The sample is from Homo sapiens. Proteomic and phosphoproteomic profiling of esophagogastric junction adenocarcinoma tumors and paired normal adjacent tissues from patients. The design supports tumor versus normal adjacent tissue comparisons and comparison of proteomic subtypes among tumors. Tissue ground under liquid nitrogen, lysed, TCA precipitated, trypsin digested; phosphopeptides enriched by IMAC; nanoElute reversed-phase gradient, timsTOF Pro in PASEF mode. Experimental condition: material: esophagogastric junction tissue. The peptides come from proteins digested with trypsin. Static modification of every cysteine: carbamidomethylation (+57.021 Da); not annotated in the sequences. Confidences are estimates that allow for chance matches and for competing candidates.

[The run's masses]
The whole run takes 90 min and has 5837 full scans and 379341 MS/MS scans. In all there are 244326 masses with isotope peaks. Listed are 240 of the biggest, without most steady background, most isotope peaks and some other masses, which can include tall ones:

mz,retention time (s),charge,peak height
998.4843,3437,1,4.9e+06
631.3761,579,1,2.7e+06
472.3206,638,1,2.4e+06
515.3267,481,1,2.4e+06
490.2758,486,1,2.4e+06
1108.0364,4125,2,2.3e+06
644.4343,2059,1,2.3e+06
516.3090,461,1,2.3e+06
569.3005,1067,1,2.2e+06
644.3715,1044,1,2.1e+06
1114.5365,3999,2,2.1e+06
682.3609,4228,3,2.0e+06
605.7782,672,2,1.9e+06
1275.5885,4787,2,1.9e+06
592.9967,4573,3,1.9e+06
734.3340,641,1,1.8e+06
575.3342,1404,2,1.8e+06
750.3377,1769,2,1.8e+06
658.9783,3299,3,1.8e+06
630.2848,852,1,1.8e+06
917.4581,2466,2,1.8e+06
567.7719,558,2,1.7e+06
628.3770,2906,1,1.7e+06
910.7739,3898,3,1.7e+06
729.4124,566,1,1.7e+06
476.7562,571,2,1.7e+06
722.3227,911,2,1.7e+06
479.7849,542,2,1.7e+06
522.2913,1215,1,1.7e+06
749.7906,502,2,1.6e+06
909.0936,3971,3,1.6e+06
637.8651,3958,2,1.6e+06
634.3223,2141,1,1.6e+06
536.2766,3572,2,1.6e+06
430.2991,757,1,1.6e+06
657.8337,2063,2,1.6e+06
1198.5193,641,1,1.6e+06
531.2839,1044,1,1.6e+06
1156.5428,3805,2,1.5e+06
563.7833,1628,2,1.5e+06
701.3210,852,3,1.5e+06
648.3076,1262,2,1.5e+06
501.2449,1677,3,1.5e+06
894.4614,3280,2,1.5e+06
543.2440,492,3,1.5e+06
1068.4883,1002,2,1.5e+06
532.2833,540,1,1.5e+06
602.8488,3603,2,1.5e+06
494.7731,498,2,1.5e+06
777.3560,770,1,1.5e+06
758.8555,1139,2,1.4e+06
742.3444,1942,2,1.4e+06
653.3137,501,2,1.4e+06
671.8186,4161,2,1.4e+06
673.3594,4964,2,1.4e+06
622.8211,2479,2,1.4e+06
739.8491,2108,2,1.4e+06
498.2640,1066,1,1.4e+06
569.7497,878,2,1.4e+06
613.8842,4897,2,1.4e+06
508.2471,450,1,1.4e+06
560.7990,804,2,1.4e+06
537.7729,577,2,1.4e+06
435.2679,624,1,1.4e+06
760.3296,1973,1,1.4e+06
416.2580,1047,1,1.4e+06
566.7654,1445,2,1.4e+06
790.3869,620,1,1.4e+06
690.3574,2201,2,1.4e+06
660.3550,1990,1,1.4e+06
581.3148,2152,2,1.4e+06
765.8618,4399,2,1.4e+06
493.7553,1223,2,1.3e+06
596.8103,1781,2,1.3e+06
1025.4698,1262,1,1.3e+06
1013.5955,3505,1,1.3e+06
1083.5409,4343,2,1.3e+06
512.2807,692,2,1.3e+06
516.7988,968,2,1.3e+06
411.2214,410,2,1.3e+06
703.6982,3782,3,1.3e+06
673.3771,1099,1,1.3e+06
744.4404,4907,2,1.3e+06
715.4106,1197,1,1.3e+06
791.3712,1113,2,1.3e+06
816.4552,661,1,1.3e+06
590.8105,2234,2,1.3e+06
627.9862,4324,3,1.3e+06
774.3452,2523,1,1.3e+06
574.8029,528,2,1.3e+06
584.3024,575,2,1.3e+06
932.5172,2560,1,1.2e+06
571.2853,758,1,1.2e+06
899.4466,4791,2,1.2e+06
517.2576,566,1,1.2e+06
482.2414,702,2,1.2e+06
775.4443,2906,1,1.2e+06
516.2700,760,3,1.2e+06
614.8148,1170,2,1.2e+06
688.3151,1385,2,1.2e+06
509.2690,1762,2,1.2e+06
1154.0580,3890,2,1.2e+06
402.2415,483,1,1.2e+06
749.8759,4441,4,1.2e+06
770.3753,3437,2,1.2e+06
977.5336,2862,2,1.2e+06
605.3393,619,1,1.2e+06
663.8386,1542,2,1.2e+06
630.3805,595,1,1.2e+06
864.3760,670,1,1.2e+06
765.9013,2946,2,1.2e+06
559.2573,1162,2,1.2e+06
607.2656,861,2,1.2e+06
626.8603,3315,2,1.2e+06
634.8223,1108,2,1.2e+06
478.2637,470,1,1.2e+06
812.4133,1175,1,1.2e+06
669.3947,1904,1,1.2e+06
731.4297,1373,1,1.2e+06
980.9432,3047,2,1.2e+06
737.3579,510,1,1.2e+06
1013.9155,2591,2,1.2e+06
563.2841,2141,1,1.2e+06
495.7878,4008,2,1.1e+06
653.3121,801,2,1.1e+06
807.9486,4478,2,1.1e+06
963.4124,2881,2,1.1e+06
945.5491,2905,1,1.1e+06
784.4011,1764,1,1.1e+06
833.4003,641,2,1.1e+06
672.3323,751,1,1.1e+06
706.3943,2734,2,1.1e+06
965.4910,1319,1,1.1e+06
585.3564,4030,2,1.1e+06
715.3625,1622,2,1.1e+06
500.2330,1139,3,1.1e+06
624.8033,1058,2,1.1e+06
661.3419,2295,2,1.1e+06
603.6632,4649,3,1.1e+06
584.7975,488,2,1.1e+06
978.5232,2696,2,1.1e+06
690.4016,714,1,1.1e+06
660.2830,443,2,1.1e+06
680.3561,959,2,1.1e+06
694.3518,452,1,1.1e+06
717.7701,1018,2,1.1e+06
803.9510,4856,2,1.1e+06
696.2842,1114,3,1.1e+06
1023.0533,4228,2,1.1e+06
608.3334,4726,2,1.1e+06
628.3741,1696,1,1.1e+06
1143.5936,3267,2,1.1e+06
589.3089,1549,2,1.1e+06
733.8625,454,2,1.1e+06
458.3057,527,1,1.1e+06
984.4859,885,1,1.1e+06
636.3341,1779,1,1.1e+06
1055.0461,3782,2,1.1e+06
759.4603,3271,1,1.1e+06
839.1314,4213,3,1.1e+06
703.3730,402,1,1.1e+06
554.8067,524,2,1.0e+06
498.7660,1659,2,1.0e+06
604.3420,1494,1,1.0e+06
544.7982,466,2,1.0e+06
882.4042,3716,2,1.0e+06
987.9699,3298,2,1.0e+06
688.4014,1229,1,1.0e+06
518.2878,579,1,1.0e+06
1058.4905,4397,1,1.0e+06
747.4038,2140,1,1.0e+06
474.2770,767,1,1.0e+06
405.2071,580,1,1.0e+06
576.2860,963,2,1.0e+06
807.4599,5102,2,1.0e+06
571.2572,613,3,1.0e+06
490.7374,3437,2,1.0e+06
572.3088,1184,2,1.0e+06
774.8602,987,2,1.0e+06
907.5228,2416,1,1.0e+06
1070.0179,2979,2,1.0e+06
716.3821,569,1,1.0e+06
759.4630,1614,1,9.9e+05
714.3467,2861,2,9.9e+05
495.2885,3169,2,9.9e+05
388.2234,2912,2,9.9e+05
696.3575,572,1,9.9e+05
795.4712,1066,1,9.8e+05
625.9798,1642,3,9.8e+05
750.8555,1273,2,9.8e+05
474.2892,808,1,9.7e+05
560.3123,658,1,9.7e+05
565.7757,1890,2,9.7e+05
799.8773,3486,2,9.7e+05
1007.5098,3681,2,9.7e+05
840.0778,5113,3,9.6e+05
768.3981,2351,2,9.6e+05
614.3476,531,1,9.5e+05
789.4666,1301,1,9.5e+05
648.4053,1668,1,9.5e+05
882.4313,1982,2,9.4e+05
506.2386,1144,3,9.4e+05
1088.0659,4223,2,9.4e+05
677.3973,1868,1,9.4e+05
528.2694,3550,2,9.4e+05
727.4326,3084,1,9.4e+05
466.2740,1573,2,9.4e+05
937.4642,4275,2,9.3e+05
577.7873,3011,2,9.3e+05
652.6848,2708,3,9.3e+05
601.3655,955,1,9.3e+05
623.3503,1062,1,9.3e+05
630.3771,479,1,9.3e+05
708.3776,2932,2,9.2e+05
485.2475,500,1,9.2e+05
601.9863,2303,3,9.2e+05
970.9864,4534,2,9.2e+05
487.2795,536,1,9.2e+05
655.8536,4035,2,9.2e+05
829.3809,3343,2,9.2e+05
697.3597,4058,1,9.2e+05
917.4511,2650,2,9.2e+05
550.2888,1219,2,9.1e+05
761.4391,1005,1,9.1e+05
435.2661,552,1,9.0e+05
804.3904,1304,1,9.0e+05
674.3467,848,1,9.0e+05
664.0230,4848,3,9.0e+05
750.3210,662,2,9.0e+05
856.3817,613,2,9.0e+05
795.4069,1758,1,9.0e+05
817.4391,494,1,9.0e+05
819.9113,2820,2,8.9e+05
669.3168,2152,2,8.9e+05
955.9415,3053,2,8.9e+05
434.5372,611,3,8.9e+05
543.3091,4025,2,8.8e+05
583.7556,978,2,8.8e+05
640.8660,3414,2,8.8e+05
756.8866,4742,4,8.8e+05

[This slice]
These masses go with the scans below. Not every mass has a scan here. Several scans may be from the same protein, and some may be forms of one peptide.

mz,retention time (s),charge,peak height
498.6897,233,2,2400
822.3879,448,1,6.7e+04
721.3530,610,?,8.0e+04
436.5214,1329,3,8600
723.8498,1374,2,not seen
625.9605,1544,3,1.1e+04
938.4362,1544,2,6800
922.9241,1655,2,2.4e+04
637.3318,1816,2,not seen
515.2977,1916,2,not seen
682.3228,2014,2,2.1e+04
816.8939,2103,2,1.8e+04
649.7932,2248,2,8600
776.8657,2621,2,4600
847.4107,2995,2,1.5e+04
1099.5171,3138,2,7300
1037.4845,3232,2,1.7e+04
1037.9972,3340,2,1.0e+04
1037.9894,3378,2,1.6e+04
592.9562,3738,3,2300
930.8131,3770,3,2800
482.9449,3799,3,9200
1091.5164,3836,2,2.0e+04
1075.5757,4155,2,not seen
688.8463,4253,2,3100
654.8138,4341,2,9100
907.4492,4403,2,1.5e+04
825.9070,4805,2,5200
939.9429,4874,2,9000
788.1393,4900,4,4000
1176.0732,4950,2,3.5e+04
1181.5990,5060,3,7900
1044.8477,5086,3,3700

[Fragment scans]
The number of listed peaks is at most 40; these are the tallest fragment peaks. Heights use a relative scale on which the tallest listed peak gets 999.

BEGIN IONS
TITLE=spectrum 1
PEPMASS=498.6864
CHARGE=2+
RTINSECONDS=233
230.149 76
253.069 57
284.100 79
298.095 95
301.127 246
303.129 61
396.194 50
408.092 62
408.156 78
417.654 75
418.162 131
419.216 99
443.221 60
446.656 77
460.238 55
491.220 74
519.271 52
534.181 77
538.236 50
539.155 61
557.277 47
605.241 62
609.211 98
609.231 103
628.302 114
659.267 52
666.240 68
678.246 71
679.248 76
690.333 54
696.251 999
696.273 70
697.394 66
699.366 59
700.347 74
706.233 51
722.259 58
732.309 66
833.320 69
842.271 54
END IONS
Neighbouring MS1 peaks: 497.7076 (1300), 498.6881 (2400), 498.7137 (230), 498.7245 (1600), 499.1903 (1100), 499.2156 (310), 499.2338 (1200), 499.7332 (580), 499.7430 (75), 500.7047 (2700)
Interpretation: YHSCCNR (0.95)
Ions assigned:
ion	m/z
b2	301.127
y6-H2O++	408.156
y4	609.231
y5-H2O	678.246
y5	696.251
y6	833.320

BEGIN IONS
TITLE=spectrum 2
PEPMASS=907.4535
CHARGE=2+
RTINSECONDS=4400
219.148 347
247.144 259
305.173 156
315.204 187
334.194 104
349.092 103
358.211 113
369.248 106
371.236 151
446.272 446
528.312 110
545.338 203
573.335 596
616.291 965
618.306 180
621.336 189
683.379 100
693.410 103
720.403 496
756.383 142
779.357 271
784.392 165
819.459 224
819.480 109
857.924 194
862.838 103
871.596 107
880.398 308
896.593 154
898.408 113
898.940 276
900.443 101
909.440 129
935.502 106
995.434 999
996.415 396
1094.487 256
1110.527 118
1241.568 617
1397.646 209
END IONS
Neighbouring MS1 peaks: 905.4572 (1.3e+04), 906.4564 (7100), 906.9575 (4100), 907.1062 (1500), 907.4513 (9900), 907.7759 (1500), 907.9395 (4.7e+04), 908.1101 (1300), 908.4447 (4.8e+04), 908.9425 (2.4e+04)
Interpretation: FVGLGVFVDTYPNEEK (0.99)
Ions assigned:
ion	m/z
a2	219.148
b2	247.144
b6	573.335
y5	616.291
b7	720.403
y6	779.357
y14++	784.392
b8	819.480
y7	880.398
prec-NH3++	898.940
y8	995.434
y9	1094.487
y10	1241.568
y12	1397.646

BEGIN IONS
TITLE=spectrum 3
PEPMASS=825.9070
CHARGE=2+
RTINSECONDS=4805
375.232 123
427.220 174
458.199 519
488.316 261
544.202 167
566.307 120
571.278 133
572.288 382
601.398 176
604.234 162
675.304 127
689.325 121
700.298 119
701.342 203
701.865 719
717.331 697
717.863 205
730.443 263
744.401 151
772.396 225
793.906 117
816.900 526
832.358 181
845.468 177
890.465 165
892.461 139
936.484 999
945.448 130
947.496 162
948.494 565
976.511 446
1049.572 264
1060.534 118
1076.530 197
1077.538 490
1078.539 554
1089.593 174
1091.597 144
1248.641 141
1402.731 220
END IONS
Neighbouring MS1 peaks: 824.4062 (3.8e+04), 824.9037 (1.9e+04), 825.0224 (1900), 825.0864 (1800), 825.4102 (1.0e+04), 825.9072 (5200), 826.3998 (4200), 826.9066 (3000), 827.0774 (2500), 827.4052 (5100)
Interpretation: M(+15.99)TPSELMDEIISIR (0.99)
Ions assigned:
ion	m/z
y3	375.232
internal-PSEL	427.220
y4	488.316
b5-H2O	544.202
y5	601.398
b6	675.304
y12++	701.865
y6	730.443
prec-CH4SO++	793.906
prec-H2O++	816.900
y7	845.468
y8	976.511
y9	1089.593
y12	1402.731

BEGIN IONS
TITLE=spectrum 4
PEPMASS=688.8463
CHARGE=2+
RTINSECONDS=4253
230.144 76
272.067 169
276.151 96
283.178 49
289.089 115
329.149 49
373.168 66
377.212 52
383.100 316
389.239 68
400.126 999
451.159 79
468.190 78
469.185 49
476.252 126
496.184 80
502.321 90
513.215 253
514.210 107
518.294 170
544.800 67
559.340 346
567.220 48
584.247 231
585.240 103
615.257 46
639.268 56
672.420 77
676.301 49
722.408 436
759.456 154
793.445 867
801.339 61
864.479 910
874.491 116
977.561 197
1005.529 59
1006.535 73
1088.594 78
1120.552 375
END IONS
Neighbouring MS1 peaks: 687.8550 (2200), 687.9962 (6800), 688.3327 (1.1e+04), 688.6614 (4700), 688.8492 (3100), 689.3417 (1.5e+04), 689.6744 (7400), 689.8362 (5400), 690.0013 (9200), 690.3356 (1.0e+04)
Interpretation: CQQ(-17.03)LAAYGILEK (0.65); else CQ(-17.03)QLAAYGILEK (0.10); else anything else (0.25)
The site of the modification is ambiguous.
Ions assigned under the best match:
ion	m/z
b2-NH3	272.067
y2	276.151
b3-NH3	383.100
y3	389.239
b3	400.126
b4-NH3	496.184
y4	502.321
b4	513.215
y10++	544.800
y5	559.340
b5-NH3	567.220
b5	584.247
y6	722.408
y7	793.445
y8	864.479
y9	977.561
y10	1088.594

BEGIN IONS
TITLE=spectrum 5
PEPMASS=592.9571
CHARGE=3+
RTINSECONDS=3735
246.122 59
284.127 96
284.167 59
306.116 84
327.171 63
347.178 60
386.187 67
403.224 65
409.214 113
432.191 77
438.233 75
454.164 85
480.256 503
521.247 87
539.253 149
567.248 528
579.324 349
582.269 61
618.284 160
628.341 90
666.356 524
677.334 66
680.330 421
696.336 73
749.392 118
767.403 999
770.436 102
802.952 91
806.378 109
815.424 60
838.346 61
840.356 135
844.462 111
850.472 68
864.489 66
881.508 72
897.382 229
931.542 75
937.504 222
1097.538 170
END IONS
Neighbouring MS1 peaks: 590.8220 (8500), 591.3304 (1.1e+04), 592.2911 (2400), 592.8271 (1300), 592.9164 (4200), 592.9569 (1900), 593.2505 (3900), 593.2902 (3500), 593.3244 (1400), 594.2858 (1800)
Interpretation: SHDNIICGITSVAFSR (0.99)
Ions assigned:
ion	m/z
b5++	284.127
y3	409.214
internal-CGIT	432.191
b4	454.164
y4	480.256
a5	539.253
b5	567.248
y5	579.324
y6	666.356
b6	680.330
y7-H2O	749.392
y7	767.403
b7	840.356
b8	897.382
y9	937.504
y10	1097.538

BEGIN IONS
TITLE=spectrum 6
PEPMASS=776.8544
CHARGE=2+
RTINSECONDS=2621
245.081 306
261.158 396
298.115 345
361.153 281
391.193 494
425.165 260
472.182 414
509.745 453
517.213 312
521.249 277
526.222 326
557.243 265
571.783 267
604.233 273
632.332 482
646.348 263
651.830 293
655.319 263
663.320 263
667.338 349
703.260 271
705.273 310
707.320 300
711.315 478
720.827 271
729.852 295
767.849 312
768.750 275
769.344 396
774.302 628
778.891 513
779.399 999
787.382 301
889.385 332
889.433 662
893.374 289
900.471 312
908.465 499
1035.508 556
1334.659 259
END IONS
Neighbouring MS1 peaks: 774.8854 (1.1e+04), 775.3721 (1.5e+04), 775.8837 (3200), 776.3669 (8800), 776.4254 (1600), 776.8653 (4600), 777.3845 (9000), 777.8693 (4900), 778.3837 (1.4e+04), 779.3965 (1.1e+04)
Interpretation: EDLCQQFQLSER (0.90)
Ions assigned:
ion	m/z
y3	391.193
y8-NH3++	509.745
y5	632.332
prec-H2O++	767.849
b6	774.302
y6	779.399
y7-H2O	889.433
y8	1035.508

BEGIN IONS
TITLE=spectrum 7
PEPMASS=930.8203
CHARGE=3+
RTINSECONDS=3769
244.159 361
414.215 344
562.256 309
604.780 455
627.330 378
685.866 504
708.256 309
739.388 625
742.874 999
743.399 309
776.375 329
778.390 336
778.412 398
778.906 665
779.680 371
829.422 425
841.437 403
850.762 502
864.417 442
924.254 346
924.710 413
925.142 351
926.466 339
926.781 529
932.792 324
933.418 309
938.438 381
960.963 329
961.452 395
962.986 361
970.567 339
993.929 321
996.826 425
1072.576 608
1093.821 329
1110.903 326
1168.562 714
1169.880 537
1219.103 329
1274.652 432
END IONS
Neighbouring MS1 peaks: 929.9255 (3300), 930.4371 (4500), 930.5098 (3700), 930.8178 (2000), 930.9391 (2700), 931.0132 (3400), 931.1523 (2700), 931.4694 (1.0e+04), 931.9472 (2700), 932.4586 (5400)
Interpretation: IQFHNVKPEYLDAYN(+0.98)SLTEAVLPK (0.45); else IQFHNVKPEYLDAYNSLTEAVLPK as its M+1 isotope (0.10); else anything else (0.45)
Deamidation and a 13C precursor both add about 1 Da.
Ions assigned under the best match:
ion	m/z
b6	739.388
b12++	742.874
b13++	778.390
prec-NH3+++	925.142
b16++	960.963
y10	1072.576

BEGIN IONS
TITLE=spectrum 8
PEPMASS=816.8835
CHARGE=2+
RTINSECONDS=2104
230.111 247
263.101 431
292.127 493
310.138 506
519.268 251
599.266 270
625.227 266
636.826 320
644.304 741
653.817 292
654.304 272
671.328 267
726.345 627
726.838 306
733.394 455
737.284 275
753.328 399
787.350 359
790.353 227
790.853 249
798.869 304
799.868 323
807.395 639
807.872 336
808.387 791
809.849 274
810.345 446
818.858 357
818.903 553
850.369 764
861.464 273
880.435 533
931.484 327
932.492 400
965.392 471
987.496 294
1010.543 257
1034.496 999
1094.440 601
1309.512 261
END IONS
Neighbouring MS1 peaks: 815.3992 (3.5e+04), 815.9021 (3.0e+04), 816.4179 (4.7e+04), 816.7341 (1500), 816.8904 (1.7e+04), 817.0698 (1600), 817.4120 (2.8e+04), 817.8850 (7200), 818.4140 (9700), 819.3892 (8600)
Interpretation: FDTTCKPLASTTQY (0.99)
Ions assigned:
ion	m/z
b2	263.101
y2-H2O	292.127
y2	310.138
y5	599.266
b5	625.227
b13++	726.345
b6	753.328
prec-H2O++	807.872
b7	850.369
y8	880.435
b9	1034.496

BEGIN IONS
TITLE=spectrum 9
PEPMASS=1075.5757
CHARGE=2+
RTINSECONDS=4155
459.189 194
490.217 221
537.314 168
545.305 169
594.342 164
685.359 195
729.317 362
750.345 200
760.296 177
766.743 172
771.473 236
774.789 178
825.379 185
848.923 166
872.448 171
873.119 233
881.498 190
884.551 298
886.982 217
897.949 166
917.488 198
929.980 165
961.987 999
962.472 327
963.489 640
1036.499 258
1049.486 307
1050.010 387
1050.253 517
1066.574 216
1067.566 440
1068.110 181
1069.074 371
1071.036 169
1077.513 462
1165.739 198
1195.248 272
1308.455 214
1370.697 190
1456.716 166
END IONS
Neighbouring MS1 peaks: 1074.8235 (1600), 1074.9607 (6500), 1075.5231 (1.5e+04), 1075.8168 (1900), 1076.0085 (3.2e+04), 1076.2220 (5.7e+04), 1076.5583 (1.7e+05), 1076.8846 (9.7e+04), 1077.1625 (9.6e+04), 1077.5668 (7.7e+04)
Interpretation: VKPEYLDAYNSLTEAVLPK (0.50); else anything else (0.50)
Ions assigned:
ion	m/z
y17++	961.987
prec-H2O++	1066.574

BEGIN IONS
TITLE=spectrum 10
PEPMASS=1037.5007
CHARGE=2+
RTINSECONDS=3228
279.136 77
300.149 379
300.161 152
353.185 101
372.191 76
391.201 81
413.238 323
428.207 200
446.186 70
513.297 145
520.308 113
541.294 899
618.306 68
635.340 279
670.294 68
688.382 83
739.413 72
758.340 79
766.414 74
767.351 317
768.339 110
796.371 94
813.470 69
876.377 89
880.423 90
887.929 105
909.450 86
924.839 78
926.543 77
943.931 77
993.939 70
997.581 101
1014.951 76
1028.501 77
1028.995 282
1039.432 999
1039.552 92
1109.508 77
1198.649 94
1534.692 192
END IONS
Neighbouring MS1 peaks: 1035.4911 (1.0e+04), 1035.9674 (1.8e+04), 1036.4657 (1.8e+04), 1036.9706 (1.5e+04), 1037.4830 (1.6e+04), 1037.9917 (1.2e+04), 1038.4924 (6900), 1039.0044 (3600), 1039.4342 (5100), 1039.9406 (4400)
Interpretation: GLELQPQDNNGLCDPYIK (0.90)
Ions assigned:
ion	m/z
b4	413.238
y4	520.308
b5	541.294
y5-NH3	618.306
y5	635.340
y13-H2O++	758.340
b7	766.414
y13++	767.351
y15++	887.929
y16-NH3++	943.931
prec-H2O++	1028.501
prec-NH3++	1028.995
b10	1109.508

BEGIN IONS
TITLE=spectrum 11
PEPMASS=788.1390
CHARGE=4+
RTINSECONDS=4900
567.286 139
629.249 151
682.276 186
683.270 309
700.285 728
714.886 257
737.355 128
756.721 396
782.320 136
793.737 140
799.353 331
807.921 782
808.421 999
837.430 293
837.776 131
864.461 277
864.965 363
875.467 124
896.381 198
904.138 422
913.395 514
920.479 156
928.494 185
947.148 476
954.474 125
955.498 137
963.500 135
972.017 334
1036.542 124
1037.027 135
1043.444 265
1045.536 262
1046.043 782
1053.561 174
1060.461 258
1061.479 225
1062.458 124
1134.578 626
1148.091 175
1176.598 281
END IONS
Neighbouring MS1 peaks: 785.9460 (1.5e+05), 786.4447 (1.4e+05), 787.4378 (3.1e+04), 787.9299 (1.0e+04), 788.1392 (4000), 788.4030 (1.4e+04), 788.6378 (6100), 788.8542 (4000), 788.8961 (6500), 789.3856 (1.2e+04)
Interpretation: QENQEAVGGFFSQIGELYVVHHLWAYK (0.90)
Ions assigned:
ion	m/z
y4	567.286
b5	629.249
b6-H2O	682.276
b6	700.285
y11++	714.886
b7-NH3	782.320
b7	799.353
y13++	807.921
y13++ 13C	808.421
y14++	864.461
y14++ 13C	864.965
b9	913.395
y15++	928.494
y16-NH3++	963.500
y16++	972.017
y17-NH3++	1037.027
b10-NH3	1043.444
y17++	1045.536
y8	1053.561
b10	1060.461

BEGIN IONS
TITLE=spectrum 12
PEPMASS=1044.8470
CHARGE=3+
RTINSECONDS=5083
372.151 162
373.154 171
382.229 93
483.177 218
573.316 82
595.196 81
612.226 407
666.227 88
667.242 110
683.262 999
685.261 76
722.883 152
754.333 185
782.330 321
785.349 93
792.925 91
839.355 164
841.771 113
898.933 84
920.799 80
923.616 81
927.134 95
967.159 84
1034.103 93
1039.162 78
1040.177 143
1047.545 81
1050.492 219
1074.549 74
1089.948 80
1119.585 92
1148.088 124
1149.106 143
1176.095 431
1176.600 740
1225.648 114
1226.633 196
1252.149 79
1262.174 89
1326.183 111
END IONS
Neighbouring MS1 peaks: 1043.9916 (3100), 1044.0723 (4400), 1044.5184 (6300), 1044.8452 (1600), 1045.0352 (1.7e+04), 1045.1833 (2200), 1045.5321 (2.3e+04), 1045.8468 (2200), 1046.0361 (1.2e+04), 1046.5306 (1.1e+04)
Interpretation: (-17.03)-QENQEAVGGFFSQIGELYVVHHLWAYK (0.60); else anything else (0.40)
Ions assigned:
ion	m/z
internal-ENQ	372.151
b4	483.177
b5-NH3	595.196
b5	612.226
b6-NH3	666.227
b6	683.262
a7	754.333
b7	782.330
b8	839.355
prec-NH3+++	1039.162
y20++	1176.095
y20++ 13C	1176.600
y21++	1225.648
y22-H2O++	1252.149

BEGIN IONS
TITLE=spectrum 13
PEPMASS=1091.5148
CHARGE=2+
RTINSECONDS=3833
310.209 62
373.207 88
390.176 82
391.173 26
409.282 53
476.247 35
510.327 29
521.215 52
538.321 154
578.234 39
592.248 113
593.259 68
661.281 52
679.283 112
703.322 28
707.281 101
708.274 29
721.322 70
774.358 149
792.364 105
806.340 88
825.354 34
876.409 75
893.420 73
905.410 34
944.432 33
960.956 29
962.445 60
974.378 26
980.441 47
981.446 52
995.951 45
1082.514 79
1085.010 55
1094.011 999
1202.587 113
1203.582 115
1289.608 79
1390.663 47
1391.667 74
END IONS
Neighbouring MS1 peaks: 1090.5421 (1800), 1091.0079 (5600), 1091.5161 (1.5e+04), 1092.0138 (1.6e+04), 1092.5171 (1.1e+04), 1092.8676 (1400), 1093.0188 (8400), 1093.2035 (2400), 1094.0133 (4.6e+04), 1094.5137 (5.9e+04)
Interpretation: NFQMASITSPSLVVECGGER (0.99)
Ions assigned:
ion	m/z
internal-ASIT	373.207
b3	390.176
b4	521.215
y5	578.234
b5	592.248
b6-H2O	661.281
b6	679.283
y6	707.281
b7-H2O	774.358
b7	792.364
y7	806.340
b8	893.420
y8	905.410
y18++	960.956
b9-H2O	962.445
b9	980.441
b9 13C	981.446
prec-H2O++	1082.514
y11	1202.587
y11 13C	1203.582
y12	1289.608
y13	1390.663
y13 13C	1391.667

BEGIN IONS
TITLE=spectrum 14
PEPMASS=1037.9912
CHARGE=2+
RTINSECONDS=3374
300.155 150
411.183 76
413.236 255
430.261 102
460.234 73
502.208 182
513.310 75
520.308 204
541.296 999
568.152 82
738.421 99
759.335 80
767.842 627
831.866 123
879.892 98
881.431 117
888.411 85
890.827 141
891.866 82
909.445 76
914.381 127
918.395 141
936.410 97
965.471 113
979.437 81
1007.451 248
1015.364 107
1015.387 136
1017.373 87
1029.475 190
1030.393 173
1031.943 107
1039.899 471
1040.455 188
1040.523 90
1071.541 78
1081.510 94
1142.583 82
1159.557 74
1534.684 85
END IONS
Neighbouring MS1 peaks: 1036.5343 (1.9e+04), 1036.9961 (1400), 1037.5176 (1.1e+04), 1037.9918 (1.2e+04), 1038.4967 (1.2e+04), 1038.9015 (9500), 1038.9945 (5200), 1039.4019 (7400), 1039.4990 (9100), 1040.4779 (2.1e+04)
Against scan 10, the neutral mass is about 0.98 Da heavier. The peaks in common include scan 10's b4, b5 and y4. Moved by the same mass, divided by the ion's charge: that scan's y13++ to 767.842, y15++ to 888.411.
Interpretation: GLELQPQDNN(+0.98)GLCDPYIK (0.65); else GLELQPQDN(+0.98)NGLCDPYIK (0.20)
The site of the modification is ambiguous.
Ions assigned under the best match:
ion	m/z
b3	300.155
b4	413.236
y4	520.308
b5	541.296
y13-NH3++	759.335
y13++	767.842
y14++	831.866
y15-NH3++	879.892
b8	881.431
y15++	888.411
y8	965.471
prec-NH3++	1029.475
y13	1534.684

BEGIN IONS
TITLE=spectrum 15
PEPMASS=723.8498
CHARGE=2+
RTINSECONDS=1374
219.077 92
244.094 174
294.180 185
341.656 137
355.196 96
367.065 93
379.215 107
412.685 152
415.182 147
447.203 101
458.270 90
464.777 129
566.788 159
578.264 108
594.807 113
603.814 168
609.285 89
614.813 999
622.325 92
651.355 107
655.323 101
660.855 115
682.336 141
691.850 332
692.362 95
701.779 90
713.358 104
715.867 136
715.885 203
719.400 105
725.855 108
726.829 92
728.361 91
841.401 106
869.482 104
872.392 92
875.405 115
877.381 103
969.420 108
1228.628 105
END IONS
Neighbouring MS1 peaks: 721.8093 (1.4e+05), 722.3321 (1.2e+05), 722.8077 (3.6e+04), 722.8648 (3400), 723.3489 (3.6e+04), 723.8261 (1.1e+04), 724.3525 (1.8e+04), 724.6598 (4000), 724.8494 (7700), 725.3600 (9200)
Interpretation: M(+15.99)APSETHGAAAIFK (0.60); else anything else (0.40)
Ions assigned:
ion	m/z
b2	219.077
y2	294.180
internal-PSET	415.182
y12++	614.813
prec-CH4SO++	691.850
b10	969.420
y12	1228.628

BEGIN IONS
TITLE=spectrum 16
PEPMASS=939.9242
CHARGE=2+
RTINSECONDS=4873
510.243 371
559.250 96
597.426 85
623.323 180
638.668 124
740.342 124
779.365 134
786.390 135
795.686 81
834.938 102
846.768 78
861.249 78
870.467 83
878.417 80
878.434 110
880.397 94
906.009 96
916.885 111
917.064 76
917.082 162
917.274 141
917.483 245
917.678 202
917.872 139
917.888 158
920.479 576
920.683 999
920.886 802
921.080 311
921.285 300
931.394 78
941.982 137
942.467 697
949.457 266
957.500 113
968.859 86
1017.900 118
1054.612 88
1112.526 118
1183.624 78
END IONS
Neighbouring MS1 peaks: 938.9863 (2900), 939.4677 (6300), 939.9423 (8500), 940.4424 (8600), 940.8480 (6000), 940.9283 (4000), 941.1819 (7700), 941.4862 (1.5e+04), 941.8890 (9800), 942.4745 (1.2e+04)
Interpretation: AVFDGNYYYYLPWAH (0.90)
Ions assigned:
ion	m/z
y4	510.243
y5	623.323
y6	786.390
y7	949.457
y8	1112.526

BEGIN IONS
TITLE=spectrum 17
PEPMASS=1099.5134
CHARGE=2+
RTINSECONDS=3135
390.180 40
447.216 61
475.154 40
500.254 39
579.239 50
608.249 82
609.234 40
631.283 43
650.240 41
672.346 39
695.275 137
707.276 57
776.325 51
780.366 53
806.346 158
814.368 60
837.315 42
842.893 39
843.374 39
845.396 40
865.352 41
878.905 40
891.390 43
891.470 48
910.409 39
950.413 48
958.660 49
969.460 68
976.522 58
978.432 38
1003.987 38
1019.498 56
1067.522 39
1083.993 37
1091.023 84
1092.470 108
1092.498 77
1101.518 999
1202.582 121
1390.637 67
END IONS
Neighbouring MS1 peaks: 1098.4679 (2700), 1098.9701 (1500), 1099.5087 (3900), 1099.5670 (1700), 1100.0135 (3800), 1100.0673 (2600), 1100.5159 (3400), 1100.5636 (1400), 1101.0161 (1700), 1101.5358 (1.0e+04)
Against scan 13, the neutral mass is about 16.00 Da heavier. The peaks in common include that scan's b3, y6, y7 and y11. Shifted by that mass: scan 13's b5 to 608.249, b6 to 695.275.
Interpretation: NFQM(+15.99)ASITSPSLVVECGGER (0.90)
Ions assigned:
ion	m/z
b3	390.180
b5	608.249
b6-CH4SO	631.283
b6	695.275
y6	707.276
y7	806.346
b8-H2O	891.390
b9-H2O	978.432
y11	1202.582

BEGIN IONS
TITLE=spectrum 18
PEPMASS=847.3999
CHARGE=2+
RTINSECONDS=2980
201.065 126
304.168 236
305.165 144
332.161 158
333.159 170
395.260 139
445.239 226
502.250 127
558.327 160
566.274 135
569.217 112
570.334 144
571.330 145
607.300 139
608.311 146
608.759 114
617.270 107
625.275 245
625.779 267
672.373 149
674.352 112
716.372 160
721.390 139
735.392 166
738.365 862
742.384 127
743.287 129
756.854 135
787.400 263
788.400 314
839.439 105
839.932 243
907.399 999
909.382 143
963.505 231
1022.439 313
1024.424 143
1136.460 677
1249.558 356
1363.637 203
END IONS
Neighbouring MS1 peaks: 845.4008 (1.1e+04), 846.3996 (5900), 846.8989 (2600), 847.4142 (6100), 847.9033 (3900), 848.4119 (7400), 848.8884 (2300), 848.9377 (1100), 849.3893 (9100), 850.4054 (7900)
Interpretation: W(+31.99)LLLNDPEDTSSGSK (0.90)
Ions assigned:
ion	m/z
a2	304.168
b2	332.161
b3	445.239
b4	558.327
y6	566.274
y12++	625.275
y12++ 13C	625.779
b5	672.373
y14++	738.365
b6	787.400
y9	907.399
y10	1022.439
y11	1136.460
y12	1249.558

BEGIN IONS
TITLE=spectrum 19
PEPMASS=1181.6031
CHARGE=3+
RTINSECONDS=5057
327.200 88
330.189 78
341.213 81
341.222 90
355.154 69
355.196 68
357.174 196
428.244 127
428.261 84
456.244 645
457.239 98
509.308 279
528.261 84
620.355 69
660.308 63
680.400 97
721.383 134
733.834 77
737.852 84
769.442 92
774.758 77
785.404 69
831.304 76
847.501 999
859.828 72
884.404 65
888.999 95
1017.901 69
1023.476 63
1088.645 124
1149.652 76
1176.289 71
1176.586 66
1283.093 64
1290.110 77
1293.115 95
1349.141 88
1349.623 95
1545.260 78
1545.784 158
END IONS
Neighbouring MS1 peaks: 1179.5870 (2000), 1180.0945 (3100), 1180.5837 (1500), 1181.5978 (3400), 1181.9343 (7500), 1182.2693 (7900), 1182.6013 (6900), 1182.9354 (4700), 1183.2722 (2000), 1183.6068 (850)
Interpretation: AGEVVPPAMYQFSQYVCQQTGLQIPQLPAPPK (0.90)
Ions assigned:
ion	m/z
y3	341.222
b4	357.174
b5	456.244
y5	509.308
y13++	680.400
b8	721.383
y8	847.501
y10	1088.645

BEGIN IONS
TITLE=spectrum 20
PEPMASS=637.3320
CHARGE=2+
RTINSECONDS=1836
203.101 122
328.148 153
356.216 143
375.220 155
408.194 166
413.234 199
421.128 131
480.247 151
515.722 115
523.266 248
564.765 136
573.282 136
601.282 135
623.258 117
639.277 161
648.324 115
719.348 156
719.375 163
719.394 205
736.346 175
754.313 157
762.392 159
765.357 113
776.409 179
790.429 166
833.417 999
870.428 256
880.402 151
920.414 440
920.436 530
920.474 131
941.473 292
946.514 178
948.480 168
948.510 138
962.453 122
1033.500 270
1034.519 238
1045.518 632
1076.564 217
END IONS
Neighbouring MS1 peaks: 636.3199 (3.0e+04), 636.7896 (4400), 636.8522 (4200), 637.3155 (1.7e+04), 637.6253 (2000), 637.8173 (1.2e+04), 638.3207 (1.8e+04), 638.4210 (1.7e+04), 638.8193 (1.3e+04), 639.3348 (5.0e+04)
Interpretation: PTELGGCTAIVR (0.80); else anything else (0.20)
Ions assigned:
ion	m/z
b3	328.148
b5-H2O	480.247
y6	719.394
y7	776.409
y8	833.417
y9	946.514

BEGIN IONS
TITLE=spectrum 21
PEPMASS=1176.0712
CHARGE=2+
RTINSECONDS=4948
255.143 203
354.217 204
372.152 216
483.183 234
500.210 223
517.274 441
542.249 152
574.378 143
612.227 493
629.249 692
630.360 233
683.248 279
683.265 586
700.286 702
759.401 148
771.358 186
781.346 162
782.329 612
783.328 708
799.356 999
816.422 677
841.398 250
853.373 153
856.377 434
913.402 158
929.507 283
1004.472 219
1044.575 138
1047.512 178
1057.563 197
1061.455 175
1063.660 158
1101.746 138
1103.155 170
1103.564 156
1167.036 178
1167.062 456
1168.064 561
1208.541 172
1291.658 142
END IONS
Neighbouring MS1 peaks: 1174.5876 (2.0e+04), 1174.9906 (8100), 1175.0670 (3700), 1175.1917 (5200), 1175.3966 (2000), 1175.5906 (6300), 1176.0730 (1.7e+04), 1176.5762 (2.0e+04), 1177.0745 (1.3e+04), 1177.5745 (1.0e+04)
Relative to scan 11, this peptide measures about 798.40 Da lighter. Recurring here: that scan's b5, b6, b7 and b9.
Interpretation: QENQEAVGGFFSQIGELYVVH (0.99)
Ions assigned:
ion	m/z
y2	255.143
y3	354.217
b3	372.152
b4-NH3	483.183
b4	500.210
y4	517.274
b5-NH3	612.227
b5	629.249
y5	630.360
b6-NH3	683.265
b6	700.286
y6	759.401
a7	771.358
b7-H2O	781.346
b7-NH3	782.329
b7	799.356
y7	816.422
b8	856.377
b9	913.402
y8	929.507
y19++	1047.512
y9	1057.563
prec-H2O++	1167.062
y11	1291.658

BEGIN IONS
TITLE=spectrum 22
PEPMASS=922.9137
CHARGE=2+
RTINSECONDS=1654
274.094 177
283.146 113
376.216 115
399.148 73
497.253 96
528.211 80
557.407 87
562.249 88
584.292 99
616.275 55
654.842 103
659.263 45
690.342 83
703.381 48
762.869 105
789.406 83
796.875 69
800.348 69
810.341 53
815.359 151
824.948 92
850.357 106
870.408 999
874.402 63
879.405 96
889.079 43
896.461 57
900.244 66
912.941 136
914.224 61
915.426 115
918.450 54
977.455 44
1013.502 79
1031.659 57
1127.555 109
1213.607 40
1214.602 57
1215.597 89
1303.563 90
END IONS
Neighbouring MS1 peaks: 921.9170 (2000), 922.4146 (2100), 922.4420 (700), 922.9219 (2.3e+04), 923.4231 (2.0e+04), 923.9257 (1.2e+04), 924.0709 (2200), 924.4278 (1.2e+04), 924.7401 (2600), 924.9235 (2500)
Interpretation: unidentified

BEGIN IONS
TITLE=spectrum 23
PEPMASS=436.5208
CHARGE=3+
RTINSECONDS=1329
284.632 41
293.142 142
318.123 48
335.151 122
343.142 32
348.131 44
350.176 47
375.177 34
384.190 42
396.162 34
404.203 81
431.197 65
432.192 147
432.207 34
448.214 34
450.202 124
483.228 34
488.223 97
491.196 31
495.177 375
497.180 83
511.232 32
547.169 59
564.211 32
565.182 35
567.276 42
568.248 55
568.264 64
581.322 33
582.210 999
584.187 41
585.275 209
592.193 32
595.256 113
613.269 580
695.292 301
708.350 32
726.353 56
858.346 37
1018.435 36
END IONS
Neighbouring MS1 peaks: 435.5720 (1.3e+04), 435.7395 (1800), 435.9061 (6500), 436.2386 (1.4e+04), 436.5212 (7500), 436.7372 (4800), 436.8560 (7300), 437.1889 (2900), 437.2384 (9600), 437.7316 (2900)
Interpretation: PGHTGYLSCCR (0.99)
Ions assigned:
ion	m/z
y2-NH3	318.123
y2	335.151
b4-H2O	375.177
b5-H2O	432.192
b5	450.202
y3	495.177
y4-NH3	565.182
y4	582.210
a6	585.275
b6-H2O	595.256
b6	613.269
y5	695.292
b7	726.353
y6	858.346

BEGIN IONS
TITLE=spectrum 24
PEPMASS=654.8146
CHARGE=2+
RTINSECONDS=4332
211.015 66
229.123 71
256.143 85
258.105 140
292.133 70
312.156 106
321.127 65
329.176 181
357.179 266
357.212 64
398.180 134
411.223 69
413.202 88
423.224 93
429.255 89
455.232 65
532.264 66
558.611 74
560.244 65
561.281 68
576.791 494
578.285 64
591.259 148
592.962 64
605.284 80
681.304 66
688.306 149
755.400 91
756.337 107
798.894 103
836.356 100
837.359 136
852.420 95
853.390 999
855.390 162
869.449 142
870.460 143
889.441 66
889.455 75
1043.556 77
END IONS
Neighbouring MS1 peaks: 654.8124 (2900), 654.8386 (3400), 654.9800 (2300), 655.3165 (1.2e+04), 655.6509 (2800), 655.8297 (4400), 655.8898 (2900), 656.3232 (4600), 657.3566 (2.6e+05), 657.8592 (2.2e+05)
Interpretation: AGEVVPPAMYQF (0.85); else anything else (0.15)
Ions assigned:
ion	m/z
b3	258.105
b4	357.179
internal-PAMYQ	591.259
internal-PPAMYQ	688.306
y6	756.337
y7-NH3	836.356
b9	852.420
y7	853.390

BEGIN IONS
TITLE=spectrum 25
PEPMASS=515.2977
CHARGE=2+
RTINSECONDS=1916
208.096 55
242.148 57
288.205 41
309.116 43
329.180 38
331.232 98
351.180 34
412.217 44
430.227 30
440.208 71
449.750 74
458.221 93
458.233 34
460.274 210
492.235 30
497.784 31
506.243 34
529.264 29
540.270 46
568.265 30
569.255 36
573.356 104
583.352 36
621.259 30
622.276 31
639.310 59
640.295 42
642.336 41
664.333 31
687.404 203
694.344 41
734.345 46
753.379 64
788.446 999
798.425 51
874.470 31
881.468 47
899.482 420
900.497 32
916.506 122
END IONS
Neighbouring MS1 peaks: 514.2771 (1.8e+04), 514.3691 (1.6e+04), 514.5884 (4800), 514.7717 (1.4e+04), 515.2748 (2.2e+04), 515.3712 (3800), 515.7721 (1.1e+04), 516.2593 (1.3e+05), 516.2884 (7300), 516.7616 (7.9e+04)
Interpretation: LQTNIEALK (0.99)
Ions assigned:
ion	m/z
b2	242.148
internal-TNI	329.180
y3	331.232
b4-NH3	440.208
y8-H2O++	449.750
internal-TNIE	458.221
y4	460.274
y5	573.356
y6	687.404
b7-NH3	753.379
y7	788.446
y8-NH3	899.482
y8	916.506

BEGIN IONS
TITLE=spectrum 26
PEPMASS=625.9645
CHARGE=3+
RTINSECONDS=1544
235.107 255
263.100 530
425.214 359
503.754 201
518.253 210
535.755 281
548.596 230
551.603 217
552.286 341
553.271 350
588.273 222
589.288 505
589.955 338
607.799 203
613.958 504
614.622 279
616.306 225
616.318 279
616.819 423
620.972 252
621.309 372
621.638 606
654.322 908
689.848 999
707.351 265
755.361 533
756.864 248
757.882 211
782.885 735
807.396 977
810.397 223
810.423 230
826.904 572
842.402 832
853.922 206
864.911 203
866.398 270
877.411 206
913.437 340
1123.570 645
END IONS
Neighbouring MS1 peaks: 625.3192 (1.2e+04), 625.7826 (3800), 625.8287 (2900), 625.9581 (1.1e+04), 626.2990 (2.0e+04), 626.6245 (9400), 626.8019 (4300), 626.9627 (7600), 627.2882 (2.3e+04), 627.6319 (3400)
Against scan 8, this peptide measures about 243.12 Da heavier. Shared peaks include that scan's b2. Shifted by that mass: scan 8's y2 to 553.271 (y4 here), y5 to 842.402 (y7 here), y8 to 1123.570 (y10 here).
Interpretation: FDTTCKPLASTTQYSR (0.99)
Ions assigned:
ion	m/z
a2	235.107
b2	263.100
y3	425.214
y4	553.271
y5	654.322
y6	755.361
y13++	756.864
y14++	807.396
y7	842.402
y15++	864.911
y8	913.437
y10	1123.570

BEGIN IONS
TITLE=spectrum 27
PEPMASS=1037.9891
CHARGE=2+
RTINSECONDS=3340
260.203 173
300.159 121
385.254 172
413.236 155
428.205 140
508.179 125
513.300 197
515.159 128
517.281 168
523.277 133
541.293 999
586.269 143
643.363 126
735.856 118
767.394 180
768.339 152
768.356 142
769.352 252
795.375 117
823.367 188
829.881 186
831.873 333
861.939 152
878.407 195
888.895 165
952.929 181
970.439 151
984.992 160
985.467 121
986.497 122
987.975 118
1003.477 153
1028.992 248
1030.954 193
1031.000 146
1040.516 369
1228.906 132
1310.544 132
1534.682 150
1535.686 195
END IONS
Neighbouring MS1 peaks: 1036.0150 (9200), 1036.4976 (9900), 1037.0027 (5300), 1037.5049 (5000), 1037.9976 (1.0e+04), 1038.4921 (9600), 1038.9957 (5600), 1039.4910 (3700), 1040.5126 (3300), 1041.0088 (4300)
Interpretation: GLELQPQDNN(+0.98)GLCDPYIK (0.45); else GLELQPQDN(+0.98)NGLCDPYIK (0.10); else anything else (0.45)
The site of the modification is ambiguous.
Ions assigned under the best match:
ion	m/z
b3	300.159
b4	413.236
a5	513.300
b5	541.293
y6	795.375
y14-NH3++	823.367
y14++	831.873
y16++	952.929
prec-H2O++	1028.992
y13	1534.682
y13 13C	1535.686

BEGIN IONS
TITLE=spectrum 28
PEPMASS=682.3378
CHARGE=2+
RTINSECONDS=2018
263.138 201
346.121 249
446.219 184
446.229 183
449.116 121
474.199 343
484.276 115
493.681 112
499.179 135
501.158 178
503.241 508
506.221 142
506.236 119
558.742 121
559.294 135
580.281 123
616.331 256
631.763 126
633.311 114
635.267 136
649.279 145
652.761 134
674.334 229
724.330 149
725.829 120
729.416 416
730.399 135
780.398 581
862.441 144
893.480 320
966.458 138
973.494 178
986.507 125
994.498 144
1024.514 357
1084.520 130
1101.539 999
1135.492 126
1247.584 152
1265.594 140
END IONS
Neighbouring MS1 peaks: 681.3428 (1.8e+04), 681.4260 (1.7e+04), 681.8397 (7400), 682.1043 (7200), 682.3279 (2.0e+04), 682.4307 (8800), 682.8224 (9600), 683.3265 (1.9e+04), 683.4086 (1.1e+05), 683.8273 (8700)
Interpretation: VYDQELLGPSDK (0.99)
Ions assigned:
ion	m/z
b2	263.138
y4	446.229
internal-QELL	484.276
y5	503.241
b4	506.221
y6	616.331
b5	635.267
y7	729.416
y9	986.507
b10-H2O	1084.520
y10	1101.539
y11-NH3	1247.584

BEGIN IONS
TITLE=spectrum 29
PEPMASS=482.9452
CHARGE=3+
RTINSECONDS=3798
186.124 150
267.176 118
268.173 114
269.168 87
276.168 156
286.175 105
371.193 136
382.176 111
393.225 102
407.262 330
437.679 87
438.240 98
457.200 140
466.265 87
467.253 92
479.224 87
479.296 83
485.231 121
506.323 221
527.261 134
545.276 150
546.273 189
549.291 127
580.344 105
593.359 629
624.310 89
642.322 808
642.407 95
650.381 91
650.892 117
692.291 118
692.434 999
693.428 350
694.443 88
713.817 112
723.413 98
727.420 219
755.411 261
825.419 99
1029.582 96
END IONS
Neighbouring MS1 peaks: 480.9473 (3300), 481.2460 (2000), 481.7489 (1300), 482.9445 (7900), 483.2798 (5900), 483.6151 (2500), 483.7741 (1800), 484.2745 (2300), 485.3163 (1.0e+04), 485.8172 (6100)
Interpretation: FGKPDPIVSVIFK (0.99)
Ions assigned:
ion	m/z
internal-GK	186.124
y2-H2O	276.168
internal-VSV	286.175
y3	407.262
b5-H2O	527.261
b5	545.276
y5	593.359
b6-H2O	624.310
b6	642.322
y12++	650.381
y6	692.434
b7	755.411

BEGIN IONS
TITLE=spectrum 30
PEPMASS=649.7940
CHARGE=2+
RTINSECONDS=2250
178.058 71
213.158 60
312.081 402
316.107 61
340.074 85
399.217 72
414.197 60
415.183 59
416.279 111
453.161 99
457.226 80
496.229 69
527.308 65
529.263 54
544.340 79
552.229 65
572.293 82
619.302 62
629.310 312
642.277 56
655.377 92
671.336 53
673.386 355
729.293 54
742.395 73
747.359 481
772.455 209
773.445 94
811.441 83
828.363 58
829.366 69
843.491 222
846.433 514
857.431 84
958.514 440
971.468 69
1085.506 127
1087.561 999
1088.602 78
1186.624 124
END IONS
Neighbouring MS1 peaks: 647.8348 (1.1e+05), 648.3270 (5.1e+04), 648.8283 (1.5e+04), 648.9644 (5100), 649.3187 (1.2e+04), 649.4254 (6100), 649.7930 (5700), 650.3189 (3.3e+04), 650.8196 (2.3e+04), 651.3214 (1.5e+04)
Interpretation: no confident match
Some peaks fit a peptide that may have been co-isolated: IVEDAVEQGVLK, charge 2, m/z 650.36; its peaks: b2 213.158, b4 457.226, y6 673.386, y7 772.455, y8 843.491, y9 958.514, y10 1087.561, y11 1186.624

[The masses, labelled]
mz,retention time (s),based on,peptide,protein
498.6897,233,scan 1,YHSCCNR,NOC4L
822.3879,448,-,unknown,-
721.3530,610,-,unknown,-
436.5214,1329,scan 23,PGHTGYLSCCR,GNB2 (or a close relative)
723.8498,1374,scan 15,M(+15.99)APSETHGAAAIFK (uncertain),"MYOF, if the peptide is right"
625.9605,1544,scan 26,FDTTCKPLASTTQYSR,MYOF
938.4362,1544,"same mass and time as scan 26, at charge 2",FDTTCKPLASTTQYSR,MYOF
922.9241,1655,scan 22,unknown,-
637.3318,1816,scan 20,PTELGGCTAIVR (uncertain),"LMAN2L, if the peptide is right"
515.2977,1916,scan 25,LQTNIEALK,MYOF
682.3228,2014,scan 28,VYDQELLGPSDK,MICOS13
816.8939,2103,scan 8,FDTTCKPLASTTQY,MYOF
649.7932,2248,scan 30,unknown,-
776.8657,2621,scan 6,EDLCQQFQLSER,SMARCAL1
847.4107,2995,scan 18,W(+31.99)LLLNDPEDTSSGSK,MYOF
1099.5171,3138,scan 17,NFQM(+15.99)ASITSPSLVVECGGER,MYOF
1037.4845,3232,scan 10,GLELQPQDNNGLCDPYIK,MYOF
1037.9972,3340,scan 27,GLELQPQDNN(+0.98)GLCDPYIK (only a guess),"MYOF, if the peptide is right"
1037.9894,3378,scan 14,GLELQPQDNN(+0.98)GLCDPYIK (site uncertain),MYOF
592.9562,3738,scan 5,SHDNIICGITSVAFSR,GNB2
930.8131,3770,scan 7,IQFHNVKPEYLDAYN(+0.98)SLTEAVLPK (only a guess),"NIPSNAP1, if the peptide is right"
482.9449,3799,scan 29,FGKPDPIVSVIFK,MYOF
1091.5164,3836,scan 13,NFQMASITSPSLVVECGGER,MYOF
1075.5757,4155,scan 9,VKPEYLDAYNSLTEAVLPK (uncertain),"NIPSNAP1, if the peptide is right"
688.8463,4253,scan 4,CQQ(-17.03)LAAYGILEK (uncertain),"COPS4, if the peptide is right"
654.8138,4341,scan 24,AGEVVPPAMYQF,MICOS13
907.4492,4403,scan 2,FVGLGVFVDTYPNEEK,LMAN2L
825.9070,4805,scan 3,M(+15.99)TPSELMDEIISIR,MYOF
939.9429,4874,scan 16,AVFDGNYYYYLPWAH,MYOF
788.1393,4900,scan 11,QENQEAVGGFFSQIGELYVVHHLWAYK,NIPSNAP1
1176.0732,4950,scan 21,QENQEAVGGFFSQIGELYVVH,NIPSNAP1
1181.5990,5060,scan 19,AGEVVPPAMYQFSQYVCQQTGLQIPQLPAPPK,MICOS13
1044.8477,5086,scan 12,(-17.03)-QENQEAVGGFFSQIGELYVVHHLWAYK (uncertain),"NIPSNAP1, if the peptide is right"

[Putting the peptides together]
- Scans 3, 8, 10, 13, 14, 16, 17, 18, 25, 26 and 29: 9 peptides of Myoferlin (MYOF, Q9NZM1). These scans cover residues 17-29, 251-264, 299-313, 606-636, 667-675, 1318-1337 and 1562-1579 of its 2061 residues. Scans 15 and 27 may belong here too.
- Scans 5 and 23: 2 peptides of Guanine nucleotide-binding protein G(I)/G(S)/G(T) subunit beta-2 (GNB2, P62879). These scans cover residues 140-150 and 265-280 of its 340 residues. 1 of the peptides could also come from a close relative.
- Scans 11 and 21: 2 peptides of Protein NipSnap homolog 1 (NIPSNAP1, Q9BPW8). These scans cover residues 212-238 of its 284 residues. Scans 7, 9 and 12 may belong here too.
- Scans 19, 24 and 28: 3 peptides of MICOS complex subunit MIC13 (MICOS13, Q5XKP0). These scans cover residues 25-36 and 44-75 of its 118 residues.